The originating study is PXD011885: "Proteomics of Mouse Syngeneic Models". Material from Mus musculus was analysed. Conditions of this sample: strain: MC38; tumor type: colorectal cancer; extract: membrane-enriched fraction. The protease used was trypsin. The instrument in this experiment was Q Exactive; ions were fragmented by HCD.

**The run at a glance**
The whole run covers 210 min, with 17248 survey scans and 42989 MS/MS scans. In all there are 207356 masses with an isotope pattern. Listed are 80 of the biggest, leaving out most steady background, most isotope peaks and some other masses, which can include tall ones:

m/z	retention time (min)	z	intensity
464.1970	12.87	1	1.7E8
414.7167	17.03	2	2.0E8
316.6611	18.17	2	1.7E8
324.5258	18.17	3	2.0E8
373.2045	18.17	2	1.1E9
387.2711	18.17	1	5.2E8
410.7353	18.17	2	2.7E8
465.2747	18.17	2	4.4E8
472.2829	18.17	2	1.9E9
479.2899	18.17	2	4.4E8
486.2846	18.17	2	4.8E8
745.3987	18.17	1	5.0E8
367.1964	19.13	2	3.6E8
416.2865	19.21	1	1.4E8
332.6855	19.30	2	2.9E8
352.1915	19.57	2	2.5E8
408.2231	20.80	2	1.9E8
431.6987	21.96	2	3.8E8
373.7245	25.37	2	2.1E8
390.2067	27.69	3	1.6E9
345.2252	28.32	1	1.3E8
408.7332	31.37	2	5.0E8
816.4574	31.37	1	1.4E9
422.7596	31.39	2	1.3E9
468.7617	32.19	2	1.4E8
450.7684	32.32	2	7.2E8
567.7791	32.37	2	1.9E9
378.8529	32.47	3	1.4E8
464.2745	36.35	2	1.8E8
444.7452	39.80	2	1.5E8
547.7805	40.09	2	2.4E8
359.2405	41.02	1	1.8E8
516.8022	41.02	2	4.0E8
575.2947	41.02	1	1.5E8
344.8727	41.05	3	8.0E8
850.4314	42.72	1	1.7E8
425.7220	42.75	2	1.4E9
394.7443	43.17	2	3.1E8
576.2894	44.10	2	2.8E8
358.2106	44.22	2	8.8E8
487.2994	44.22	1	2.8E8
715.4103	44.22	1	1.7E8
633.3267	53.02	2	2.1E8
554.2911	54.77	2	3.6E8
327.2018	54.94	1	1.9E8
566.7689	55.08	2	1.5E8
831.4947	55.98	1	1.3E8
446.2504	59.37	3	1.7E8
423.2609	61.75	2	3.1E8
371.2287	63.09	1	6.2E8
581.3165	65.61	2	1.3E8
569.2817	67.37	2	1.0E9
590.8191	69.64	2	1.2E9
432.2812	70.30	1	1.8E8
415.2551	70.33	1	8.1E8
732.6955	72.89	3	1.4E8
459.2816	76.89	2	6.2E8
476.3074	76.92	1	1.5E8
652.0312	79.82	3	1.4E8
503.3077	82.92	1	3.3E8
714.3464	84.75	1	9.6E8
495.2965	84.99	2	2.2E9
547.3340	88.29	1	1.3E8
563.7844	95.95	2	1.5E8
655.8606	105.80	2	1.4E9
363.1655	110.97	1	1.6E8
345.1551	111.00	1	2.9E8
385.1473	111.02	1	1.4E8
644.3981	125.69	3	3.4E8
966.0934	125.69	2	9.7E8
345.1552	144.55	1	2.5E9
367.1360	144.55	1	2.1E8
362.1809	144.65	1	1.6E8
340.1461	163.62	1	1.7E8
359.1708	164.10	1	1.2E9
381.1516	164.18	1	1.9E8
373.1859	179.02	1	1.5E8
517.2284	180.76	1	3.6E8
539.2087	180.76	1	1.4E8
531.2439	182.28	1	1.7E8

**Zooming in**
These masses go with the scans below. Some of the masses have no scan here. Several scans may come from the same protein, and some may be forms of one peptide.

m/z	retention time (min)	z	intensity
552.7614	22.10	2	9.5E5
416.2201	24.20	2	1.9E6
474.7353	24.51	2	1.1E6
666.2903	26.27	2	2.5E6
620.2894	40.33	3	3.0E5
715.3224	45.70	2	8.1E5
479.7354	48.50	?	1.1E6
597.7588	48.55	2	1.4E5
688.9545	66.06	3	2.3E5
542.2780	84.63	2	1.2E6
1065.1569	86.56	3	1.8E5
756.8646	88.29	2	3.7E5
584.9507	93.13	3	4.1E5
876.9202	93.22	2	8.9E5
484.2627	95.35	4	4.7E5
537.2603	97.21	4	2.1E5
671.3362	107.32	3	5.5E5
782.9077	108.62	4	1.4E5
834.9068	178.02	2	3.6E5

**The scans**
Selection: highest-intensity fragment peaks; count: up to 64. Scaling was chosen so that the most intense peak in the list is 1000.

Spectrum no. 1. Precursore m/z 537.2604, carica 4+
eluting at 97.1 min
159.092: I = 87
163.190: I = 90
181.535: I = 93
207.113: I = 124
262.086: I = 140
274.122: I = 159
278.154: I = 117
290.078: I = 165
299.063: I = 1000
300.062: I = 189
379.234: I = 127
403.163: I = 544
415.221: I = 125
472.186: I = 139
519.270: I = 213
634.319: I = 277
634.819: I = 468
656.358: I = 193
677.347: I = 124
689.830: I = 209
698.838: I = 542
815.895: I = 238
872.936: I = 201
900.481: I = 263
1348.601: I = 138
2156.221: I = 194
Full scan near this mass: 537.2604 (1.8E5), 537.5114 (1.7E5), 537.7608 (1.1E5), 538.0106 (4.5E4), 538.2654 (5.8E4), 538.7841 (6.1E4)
Explained peaks: 262.086 [int C(cam)E-CO]; 274.122 [b2]; 278.154 [y2]; 290.078 [int C(cam)E]; 403.163 [b3]; 519.270 [y8++]; 634.319 [y10++]; 656.358 [y5]; 689.830 [y11-H2O++]; 698.838 [y11++]; 815.895 [y13++]; 900.481 [y7]
Sequence: IC(cam)ELSFETEHMLLQHMK, 0.99
From: Zinc finger protein 280C (Znf280c, Q6P3Y5)

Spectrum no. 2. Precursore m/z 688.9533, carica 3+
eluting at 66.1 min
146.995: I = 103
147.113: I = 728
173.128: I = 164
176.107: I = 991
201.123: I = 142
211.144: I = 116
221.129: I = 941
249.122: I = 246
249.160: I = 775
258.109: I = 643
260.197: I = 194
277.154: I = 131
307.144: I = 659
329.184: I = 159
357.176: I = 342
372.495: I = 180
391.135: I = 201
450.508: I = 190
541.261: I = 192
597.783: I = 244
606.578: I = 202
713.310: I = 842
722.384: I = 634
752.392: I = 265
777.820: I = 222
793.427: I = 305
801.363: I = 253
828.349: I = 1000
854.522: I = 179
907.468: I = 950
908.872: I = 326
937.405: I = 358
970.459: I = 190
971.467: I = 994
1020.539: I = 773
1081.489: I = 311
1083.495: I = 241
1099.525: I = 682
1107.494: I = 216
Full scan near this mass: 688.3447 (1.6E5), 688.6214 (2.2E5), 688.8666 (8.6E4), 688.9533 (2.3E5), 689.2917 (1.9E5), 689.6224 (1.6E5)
Explained peaks: 147.113 [y1]; 221.129 [a2]; 249.122 [b2]; 307.144 [y2]; 329.184 [int ASGI]; 597.783 [y10++]; 713.310 [y5]; 777.820 [y13++]; 828.349 [y14++]; 937.405 [y7]; 1107.494 [y9]
Sequence: FTC(cam)TEC(cam)ASGIHSC(cam)FVC(cam)K with an M+1 precursor, 0.99
From: Histone-lysine N-methyltransferase NSD2 (Nsd2, Q8BVE8)

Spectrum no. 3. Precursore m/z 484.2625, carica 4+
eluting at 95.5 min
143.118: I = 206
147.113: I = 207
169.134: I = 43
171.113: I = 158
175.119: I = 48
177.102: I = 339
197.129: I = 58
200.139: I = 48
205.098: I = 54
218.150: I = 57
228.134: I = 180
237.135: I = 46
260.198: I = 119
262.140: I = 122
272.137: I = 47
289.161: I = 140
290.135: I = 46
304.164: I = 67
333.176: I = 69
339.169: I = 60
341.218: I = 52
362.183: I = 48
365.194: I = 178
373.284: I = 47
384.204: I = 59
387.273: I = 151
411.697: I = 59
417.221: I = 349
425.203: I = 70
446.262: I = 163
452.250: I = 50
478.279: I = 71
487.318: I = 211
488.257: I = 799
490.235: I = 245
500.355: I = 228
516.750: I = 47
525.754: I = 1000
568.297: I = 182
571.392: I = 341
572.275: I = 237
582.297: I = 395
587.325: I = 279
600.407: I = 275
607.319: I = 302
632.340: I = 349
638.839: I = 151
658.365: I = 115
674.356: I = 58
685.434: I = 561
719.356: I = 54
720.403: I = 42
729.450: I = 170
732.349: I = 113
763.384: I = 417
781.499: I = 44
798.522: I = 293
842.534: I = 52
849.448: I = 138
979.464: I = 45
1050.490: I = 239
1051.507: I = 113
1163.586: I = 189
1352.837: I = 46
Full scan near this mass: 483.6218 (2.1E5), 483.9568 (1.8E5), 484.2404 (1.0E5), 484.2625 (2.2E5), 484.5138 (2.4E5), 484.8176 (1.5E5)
Explained peaks: 143.118 [int AV-CO]; 171.113 [int AV]; 175.119 [y1]; 272.137 [y2-NH3]; 289.161 [y2]; 417.221 [y3]; 488.257 [y4]; 490.235 [b8++]; 516.750 [b9-H2O++]; 525.754 [b9++]; 582.297 [b10++]; 587.325 [y5]; 638.839 [b11++]; 658.365 [y6]; 674.356 [b12++]; 763.384 [b6]; 979.464 [b8]; 1163.586 [b10]
Sequence: DIHFLHSEALLAVAQNR, 0.99
From: WD repeat-containing protein 46 (Wdr46, Q9Z0H1)
Likely also present: VQHLELELNLLK (3+), giving 147.113 [y1]; 228.134 [b2]; 260.198 [y2]; 365.194 [b3]; 478.279 [b4]; 600.407 [y5]; 607.319 [b5]; 720.403 [b6]; 729.450 [y6]; 842.534 [y7]; 849.448 [b7]

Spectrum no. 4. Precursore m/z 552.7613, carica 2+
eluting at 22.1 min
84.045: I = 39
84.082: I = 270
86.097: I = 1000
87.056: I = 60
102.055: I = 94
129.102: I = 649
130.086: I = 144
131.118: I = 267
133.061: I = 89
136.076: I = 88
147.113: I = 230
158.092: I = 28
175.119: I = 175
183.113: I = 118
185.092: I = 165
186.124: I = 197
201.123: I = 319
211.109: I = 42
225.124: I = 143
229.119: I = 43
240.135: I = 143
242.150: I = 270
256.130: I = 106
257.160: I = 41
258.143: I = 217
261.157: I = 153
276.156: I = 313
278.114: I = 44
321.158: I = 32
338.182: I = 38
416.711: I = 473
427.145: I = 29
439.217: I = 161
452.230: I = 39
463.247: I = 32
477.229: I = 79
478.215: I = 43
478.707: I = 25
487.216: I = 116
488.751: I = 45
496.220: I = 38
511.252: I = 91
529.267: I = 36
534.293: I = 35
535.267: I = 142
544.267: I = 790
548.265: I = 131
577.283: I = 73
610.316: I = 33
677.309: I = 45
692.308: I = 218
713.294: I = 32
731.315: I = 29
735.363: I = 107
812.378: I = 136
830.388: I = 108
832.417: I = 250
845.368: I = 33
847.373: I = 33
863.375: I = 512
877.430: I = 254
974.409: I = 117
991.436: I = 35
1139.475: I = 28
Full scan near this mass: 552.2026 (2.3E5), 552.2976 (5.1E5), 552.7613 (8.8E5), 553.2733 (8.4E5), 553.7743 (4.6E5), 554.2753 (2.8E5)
Explained peaks: 84.045 [immonium E-H2O]; 84.082 [immonium K-NH3]; 86.097 [immonium L/I]; 87.056 [immonium N]; 102.055 [immonium E]; 133.061 [y1]; 225.124 [b2-NH3]; 242.150 [b2]; 261.157 [y2]; 477.229 [y4]; 478.215 [b9-NH3++]; 487.216 [y9-H2O++]; 496.220 [y9++]; 548.265 [y5]; 677.309 [y6]; 845.368 [y8-H2O]; 863.375 [y8]; 974.409 [y9-NH3]; 991.436 [y9]
Sequence: IQGEEASEKN, 0.99
From: Calcium uniporter regulatory subunit MCUb, mitochondrial (Mcub, Q810S1)

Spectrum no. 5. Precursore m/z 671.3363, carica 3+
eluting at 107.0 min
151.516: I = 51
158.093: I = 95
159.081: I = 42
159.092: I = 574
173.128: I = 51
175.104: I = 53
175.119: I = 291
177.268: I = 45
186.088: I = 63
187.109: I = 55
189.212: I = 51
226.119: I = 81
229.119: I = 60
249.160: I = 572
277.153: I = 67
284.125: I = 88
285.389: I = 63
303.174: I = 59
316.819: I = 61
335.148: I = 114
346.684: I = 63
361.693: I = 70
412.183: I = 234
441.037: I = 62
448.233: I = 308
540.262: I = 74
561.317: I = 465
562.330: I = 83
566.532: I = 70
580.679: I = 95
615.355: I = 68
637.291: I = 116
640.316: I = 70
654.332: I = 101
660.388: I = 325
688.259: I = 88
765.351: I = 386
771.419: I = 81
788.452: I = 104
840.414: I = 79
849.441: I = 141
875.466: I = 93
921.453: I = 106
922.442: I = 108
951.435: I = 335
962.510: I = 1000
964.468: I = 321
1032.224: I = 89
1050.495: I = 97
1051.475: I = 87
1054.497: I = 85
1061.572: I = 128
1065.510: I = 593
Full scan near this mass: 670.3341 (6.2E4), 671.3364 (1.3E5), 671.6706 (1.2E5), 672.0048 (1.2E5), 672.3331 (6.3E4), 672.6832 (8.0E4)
Explained peaks: 158.093 [y1-NH3]; 159.092 [immonium W]; 175.119 [y1]; 187.109 [int VS]; 226.119 [int QP]; 284.125 [b3]; 335.148 [y2]; 412.183 [b4]; 448.233 [y3]; 561.317 [y4]; 637.291 [b6]; 660.388 [y5]; 765.351 [b7]; 771.419 [y6-NH3]; 788.452 [y6]; 875.466 [y7]; 951.435 [b8]; 962.510 [y8]; 1050.495 [b9]; 1061.572 [y9]
Sequence: DPAQPQQWVSSQVLLC(cam)R, 0.90
From: Transmembrane protein 201 (Tmem201, A2A8U2)

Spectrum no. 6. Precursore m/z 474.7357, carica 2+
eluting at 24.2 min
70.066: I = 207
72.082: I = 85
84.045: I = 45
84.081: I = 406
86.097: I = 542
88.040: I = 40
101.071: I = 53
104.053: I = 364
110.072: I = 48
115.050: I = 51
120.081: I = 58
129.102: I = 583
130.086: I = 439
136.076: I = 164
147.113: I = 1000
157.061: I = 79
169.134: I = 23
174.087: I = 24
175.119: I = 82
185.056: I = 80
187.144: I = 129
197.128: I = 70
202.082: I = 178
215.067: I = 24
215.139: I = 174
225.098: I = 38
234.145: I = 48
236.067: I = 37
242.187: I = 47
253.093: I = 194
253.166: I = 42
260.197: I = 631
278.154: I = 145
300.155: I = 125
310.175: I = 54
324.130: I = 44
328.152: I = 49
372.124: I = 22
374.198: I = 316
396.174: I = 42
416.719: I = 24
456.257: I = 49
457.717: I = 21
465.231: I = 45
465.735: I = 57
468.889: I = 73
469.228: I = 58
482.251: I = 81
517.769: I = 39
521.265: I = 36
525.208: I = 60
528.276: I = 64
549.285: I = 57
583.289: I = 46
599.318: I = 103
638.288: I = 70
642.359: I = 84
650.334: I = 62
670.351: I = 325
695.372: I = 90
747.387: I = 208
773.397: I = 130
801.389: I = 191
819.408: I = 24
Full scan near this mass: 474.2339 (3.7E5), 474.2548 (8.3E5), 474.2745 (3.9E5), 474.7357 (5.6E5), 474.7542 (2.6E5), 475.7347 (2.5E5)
Explained peaks: 70.066 [immonium P]; 72.082 [immonium V]; 84.045 [immonium E-H2O]; 84.081 [immonium K-NH3]; 129.102 [y1-H2O]; 130.086 [y1-NH3]; 147.113 [y1]; 174.087 [a2]; 185.056 [b2-NH3]; 202.082 [b2]; 234.145 [y2]; 328.152 [int PTE]; 374.198 [y7++]; 465.735 [prec-H2O++]; 549.285 [y5]; 650.334 [y6]; 747.387 [y7]
Sequence: SNPTESVSK, 0.99
From: Motile sperm domain-containing protein 2 (Mospd2, Q9CWP6)

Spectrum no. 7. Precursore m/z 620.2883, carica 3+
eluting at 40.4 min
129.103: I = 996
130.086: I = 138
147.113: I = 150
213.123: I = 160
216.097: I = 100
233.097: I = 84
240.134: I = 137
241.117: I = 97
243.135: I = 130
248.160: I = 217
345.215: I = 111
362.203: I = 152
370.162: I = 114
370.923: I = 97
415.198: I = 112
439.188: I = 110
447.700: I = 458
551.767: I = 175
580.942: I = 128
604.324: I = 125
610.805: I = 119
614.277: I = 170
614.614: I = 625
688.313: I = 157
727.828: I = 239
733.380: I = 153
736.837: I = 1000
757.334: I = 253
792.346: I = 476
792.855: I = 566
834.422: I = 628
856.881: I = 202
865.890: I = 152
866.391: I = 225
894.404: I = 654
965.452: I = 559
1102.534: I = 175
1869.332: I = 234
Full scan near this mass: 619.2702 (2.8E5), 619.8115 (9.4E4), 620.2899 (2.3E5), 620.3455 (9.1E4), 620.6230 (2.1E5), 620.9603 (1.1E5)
Explained peaks: 129.103 [y1-H2O]; 130.086 [y1-NH3]; 147.113 [y1]; 216.097 [int NT]; 233.097 [int MT]; 240.134 [b2-H2O]; 241.117 [b2-NH3]; 243.135 [int EL]; 248.160 [y2]; 362.203 [y3]; 370.162 [b3-NH3]; 439.188 [b8-NH3++]; 447.700 [b8++]; 551.767 [y9++]; 604.324 [y5]; 614.277 [prec-H2O+++]; 614.614 [prec-NH3+++]; 688.313 [y12++]; 727.828 [y13-H2O++]; 733.380 [y6]; 736.837 [y13++]; 757.334 [b7]; 792.346 [y14-H2O++]; 792.855 [y14-NH3++]; 834.422 [y7]; 856.881 [b15++]; 865.890 [y15++]; 866.391 [y15++ isotope]; 894.404 [b8]; 965.452 [y8]; 1102.534 [y9]
Sequence: KEEPSGEHMTELENTK, 0.99
From: Calcium uniporter regulatory subunit MCUb, mitochondrial (Mcub, Q810S1)

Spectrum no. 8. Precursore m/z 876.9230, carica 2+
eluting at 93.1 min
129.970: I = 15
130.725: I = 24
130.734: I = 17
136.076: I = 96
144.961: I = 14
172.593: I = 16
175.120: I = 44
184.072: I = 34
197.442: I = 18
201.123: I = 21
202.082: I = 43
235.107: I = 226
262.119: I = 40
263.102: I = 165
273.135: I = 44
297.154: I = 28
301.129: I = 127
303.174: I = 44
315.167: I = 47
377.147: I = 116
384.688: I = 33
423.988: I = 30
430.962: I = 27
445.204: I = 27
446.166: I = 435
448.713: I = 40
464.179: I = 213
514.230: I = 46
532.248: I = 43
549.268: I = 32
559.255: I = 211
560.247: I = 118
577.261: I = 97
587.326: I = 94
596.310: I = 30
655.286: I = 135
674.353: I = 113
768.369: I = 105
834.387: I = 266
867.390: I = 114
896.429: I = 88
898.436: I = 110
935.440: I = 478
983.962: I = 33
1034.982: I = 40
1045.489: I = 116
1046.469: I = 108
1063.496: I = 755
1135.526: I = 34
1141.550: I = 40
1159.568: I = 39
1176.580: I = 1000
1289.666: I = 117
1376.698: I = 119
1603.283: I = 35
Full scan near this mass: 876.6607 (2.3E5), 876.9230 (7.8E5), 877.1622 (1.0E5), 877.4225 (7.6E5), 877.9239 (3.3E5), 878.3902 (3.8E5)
Explained peaks: 175.120 [y1]; 184.072 [int NS-H2O]; 201.123 [int SI]; 202.082 [int NS]; 235.107 [a2]; 262.119 [int FN]; 263.102 [b2]; 297.154 [int NSI-H2O]; 303.174 [y2]; 315.167 [int NSI]; 377.147 [b3]; 446.166 [b4-H2O]; 464.179 [b4]; 532.248 [y9++]; 549.268 [a5]; 559.255 [b5-H2O]; 577.261 [b5]; 587.326 [y5]; 674.353 [y6]; 834.387 [y7]; 935.440 [y8]; 1045.489 [y9-H2O]; 1046.469 [y9-NH3]; 1063.496 [y9]; 1159.568 [y10-NH3]; 1176.580 [y10]; 1289.666 [y11]; 1376.698 [y12]
Sequence: DFNSIIQTC(cam)SGNIQR, 0.99
From: Syntaxin-12 (Stx12, Q9ER00)

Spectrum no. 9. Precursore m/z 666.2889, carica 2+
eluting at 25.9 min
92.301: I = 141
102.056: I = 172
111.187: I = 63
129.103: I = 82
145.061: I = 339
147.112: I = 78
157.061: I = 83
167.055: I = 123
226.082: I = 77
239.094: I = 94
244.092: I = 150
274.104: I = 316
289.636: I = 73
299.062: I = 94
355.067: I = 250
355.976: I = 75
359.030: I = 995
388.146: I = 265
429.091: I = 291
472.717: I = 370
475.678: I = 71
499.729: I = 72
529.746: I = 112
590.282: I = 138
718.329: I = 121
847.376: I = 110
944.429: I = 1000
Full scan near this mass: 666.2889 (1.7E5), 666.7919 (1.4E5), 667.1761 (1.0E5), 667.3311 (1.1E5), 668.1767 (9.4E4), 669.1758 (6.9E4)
Explained peaks: 102.056 [immonium E]; 129.103 [y1-H2O]; 145.061 [b2]; 147.112 [y1]; 226.082 [int EN-H2O]; 244.092 [int EN]; 274.104 [b3]; 388.146 [b4]; 472.717 [y8++]; 529.746 [y9++]; 590.282 [y5]; 718.329 [y6]; 847.376 [y7]; 944.429 [y8]
Sequence: SGENPEQDEAQK, 0.99
From: Sterol O-acyltransferase 1 (Soat1, Q61263)

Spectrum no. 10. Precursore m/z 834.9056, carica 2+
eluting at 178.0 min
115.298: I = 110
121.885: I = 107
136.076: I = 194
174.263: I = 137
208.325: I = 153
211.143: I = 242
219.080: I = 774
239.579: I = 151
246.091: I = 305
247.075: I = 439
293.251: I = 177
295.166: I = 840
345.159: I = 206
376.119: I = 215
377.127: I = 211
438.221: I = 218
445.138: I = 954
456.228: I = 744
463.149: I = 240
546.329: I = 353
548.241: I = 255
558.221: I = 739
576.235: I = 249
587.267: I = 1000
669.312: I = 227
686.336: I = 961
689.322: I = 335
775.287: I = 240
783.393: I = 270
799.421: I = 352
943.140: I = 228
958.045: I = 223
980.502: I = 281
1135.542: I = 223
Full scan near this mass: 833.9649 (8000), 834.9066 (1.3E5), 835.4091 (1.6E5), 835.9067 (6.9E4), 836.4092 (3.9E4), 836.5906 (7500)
Explained peaks: 136.076 [immonium Y]; 211.143 [int LP]; 219.080 [a2]; 246.091 [int MN]; 247.075 [b2]; 295.166 [y2]; 345.159 [int NMV]; 376.119 [b3]; 445.138 [b4-H2O]; 456.228 [int PLMN]; 463.149 [b4]; 548.241 [a5]; 558.221 [b5-H2O]; 576.235 [b5]; 587.267 [int PLMNM]; 686.336 [int PLMNMV]; 689.322 [b6]; 980.502 [y8]
Sequence: DMESLLPLMNMVIY, 0.90
From: PAT complex subunit CCDC47 (Ccdc47, Q9D024)

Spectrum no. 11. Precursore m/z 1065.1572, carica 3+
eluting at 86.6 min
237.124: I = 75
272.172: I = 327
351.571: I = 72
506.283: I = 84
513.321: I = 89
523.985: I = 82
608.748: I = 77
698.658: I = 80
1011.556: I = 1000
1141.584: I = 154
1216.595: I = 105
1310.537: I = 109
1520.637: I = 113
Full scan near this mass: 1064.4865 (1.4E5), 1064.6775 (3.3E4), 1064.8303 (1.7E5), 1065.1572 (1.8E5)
Explained peaks: 272.172 [y2]; 506.283 [y9++]; 513.321 [y4]; 1011.556 [y9]
Sequence: TSPQEDSGAC(cam)SVSQSDSTQDIPSSNILQPR with an M+2 precursor, 0.60
From: Zinc finger protein 280C (Znf280c, Q6P3Y5), if the peptide is right

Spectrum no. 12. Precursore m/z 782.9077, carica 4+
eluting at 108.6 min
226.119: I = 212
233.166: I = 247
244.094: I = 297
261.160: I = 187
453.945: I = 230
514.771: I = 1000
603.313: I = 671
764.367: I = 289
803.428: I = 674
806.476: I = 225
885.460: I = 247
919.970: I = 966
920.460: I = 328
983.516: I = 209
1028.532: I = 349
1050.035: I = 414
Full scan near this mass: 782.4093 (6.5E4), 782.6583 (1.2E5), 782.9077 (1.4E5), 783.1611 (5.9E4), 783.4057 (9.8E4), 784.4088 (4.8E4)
Explained peaks: 226.119 [int PQ]; 514.771 [y9++]; 603.313 [y5]; 803.428 [y7]; 885.460 [b16++]; 919.970 [b17-H2O++]; 983.516 [y18++]; 1028.532 [y9]; 1050.035 [b19++]
Sequence: ETSIELDVHHPPTVTLSIEPQTVLEGER with an M+2 precursor, 0.60
From: Kin of IRRE-like protein 1 (Kirrel1, Q80W68), if the peptide is right

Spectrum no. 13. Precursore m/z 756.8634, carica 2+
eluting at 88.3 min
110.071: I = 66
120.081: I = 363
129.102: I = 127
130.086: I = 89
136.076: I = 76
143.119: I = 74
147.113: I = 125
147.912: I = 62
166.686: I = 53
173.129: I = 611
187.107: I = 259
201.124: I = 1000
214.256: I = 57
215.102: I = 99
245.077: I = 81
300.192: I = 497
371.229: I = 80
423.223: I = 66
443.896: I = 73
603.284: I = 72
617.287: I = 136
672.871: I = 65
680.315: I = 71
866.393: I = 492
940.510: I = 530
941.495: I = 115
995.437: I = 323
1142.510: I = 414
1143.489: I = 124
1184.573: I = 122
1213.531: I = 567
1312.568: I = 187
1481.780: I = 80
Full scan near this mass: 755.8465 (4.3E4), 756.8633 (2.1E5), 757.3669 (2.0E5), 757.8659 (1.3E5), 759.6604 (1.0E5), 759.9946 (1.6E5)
Explained peaks: 120.081 [immonium F]; 129.102 [y1-H2O]; 130.086 [y1-NH3]; 147.113 [y1]; 173.129 [a2]; 201.124 [b2]; 300.192 [b3]; 371.229 [b4]; 423.223 [y3]; 680.315 [y5]; 866.393 [y7]; 995.437 [y8]; 1142.510 [y9]; 1213.531 [y10]
Sequence: SLVAFEGEEQFEK, 0.99
From: Histone-lysine N-methyltransferase NSD2 (Nsd2, Q8BVE8)

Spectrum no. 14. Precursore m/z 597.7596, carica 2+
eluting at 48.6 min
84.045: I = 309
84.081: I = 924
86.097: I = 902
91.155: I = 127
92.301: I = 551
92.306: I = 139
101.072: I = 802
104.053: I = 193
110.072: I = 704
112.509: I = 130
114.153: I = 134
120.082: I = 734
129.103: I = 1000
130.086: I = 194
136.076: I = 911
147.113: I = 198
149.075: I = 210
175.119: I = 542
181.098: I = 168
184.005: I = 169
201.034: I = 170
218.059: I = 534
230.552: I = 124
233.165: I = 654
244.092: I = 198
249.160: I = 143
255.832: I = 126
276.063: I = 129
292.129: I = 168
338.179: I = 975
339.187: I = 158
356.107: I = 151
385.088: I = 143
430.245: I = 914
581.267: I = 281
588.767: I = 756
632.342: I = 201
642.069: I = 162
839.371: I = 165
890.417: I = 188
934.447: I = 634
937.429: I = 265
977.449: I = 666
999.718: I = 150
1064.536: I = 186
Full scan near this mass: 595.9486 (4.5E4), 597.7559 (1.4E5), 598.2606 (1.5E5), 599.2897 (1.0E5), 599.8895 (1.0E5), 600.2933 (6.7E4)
Explained peaks: 84.045 [immonium E-H2O]; 84.081 [immonium K-NH3]; 129.103 [y1-H2O]; 130.086 [y1-NH3]; 147.113 [y1]; 218.059 [b2]; 430.245 [y3]; 632.342 [y5]; 890.417 [y7]; 977.449 [y8]
Sequence: GC(cam)SEETTPWK, 0.99
From: Transmembrane protein 201 (Tmem201, A2A8U2)

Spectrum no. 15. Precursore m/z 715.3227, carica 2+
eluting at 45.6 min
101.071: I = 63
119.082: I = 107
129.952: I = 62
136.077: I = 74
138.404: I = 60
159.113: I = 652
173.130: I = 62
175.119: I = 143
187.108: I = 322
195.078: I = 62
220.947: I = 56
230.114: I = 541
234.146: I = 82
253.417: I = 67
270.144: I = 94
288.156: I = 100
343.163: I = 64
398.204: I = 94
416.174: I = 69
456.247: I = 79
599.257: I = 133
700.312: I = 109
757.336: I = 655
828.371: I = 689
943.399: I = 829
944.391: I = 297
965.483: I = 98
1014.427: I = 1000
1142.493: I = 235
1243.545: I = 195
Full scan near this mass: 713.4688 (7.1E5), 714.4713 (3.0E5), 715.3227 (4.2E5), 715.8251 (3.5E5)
Explained peaks: 101.071 [immonium Q]; 136.077 [immonium Y]; 159.113 [a2]; 175.119 [y1]; 187.108 [b2]; 230.114 [int TQ]; 270.144 [b3-H2O]; 288.156 [b3]; 398.204 [b4-H2O]; 599.257 [y4]; 700.312 [y5]; 757.336 [y6]; 828.371 [y7]; 943.399 [y8]; 1014.427 [y9]; 1142.493 [y10]; 1243.545 [y11]
Sequence: SVTQADAGTYTC(cam)R, 0.99
From: Kin of IRRE-like protein 1 (Kirrel1, Q80W68)

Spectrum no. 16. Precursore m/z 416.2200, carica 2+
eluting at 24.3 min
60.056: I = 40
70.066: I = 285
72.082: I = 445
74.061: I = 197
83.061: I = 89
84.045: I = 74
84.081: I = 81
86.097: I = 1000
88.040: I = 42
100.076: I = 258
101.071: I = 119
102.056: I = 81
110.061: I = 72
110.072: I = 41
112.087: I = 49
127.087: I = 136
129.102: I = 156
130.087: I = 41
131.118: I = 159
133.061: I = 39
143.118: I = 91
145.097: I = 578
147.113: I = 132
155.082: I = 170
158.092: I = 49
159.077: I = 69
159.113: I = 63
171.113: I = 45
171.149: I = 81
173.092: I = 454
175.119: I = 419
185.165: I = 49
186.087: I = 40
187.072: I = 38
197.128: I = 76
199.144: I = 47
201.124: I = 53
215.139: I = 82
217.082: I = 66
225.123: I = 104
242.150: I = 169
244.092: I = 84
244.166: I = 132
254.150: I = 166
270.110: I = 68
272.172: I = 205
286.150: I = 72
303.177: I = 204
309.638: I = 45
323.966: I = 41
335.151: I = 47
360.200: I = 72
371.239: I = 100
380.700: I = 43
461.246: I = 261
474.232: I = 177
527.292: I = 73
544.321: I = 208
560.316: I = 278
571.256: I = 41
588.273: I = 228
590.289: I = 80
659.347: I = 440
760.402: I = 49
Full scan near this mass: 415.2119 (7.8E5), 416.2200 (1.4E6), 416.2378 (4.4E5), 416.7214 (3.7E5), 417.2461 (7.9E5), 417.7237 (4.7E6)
Explained peaks: 74.061 [immonium T]; 84.045 [immonium Q-NH3]; 86.097 [immonium L/I]; 88.040 [immonium D]; 101.071 [immonium Q]; 112.087 [immonium R-NH3]; 145.097 [a2]; 155.082 [b2-H2O]; 158.092 [y1-NH3]; 173.092 [b2]; 175.119 [y1]; 217.082 [int TD]; 242.150 [int QL]; 244.092 [int DQ]; 270.110 [b3-H2O]; 286.150 [y2-NH3]; 303.177 [y2]; 380.700 [y6++]; 527.292 [y4-NH3]; 544.321 [y4]; 659.347 [y5]; 760.402 [y6]
Sequence: ATDQLQR, 0.95
From: Syntaxin-12 (Stx12, Q9ER00)

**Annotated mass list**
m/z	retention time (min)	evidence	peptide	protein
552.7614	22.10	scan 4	IQGEEASEKN	Mcub
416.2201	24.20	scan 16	ATDQLQR	Stx12
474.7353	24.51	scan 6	SNPTESVSK	Mospd2
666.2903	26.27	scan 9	SGENPEQDEAQK	Soat1
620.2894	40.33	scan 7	KEEPSGEHMTELENTK	Mcub
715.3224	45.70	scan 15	SVTQADAGTYTC(cam)R	Kirrel1
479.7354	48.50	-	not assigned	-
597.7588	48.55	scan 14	GC(cam)SEETTPWK	Tmem201
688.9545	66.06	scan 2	FTC(cam)TEC(cam)ASGIHSC(cam)FVC(cam)K with an M+1 precursor	Nsd2
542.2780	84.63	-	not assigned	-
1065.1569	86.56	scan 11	TSPQEDSGAC(cam)SVSQSDSTQDIPSSNILQPR with an M+2 precursor (uncertain)	Znf280c, if the peptide is right
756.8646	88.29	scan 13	SLVAFEGEEQFEK	Nsd2
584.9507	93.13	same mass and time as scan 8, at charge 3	DFNSIIQTC(cam)SGNIQR	Stx12
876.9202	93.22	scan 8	DFNSIIQTC(cam)SGNIQR	Stx12
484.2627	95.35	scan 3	DIHFLHSEALLAVAQNR	Wdr46
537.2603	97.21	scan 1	IC(cam)ELSFETEHMLLQHMK	Znf280c
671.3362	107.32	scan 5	DPAQPQQWVSSQVLLC(cam)R	Tmem201
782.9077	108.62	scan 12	ETSIELDVHHPPTVTLSIEPQTVLEGER with an M+2 precursor (uncertain)	Kirrel1, if the peptide is right
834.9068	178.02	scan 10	DMESLLPLMNMVIY	Ccdc47

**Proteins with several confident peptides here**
- Scans 2 and 13: 2 peptides of Histone-lysine N-methyltransferase NSD2 (Nsd2, Q8BVE8). These scans cover residues 280-292 and 705-721 of its 1365 residues.
- Scans 4 and 7: 2 peptides of Calcium uniporter regulatory subunit MCUb, mitochondrial (Mcub, Q810S1). These scans cover residues 159-174 and 336-345 of its 345 residues.
- Scans 5 and 14: 2 peptides of Transmembrane protein 201 (Tmem201, A2A8U2). These scans cover residues 106-122 and 623-632 of its 664 residues.
- Scans 8 and 16: 2 peptides of Syntaxin-12 (Stx12, Q9ER00). These scans cover residues 21-35 and 233-239 of its 274 residues.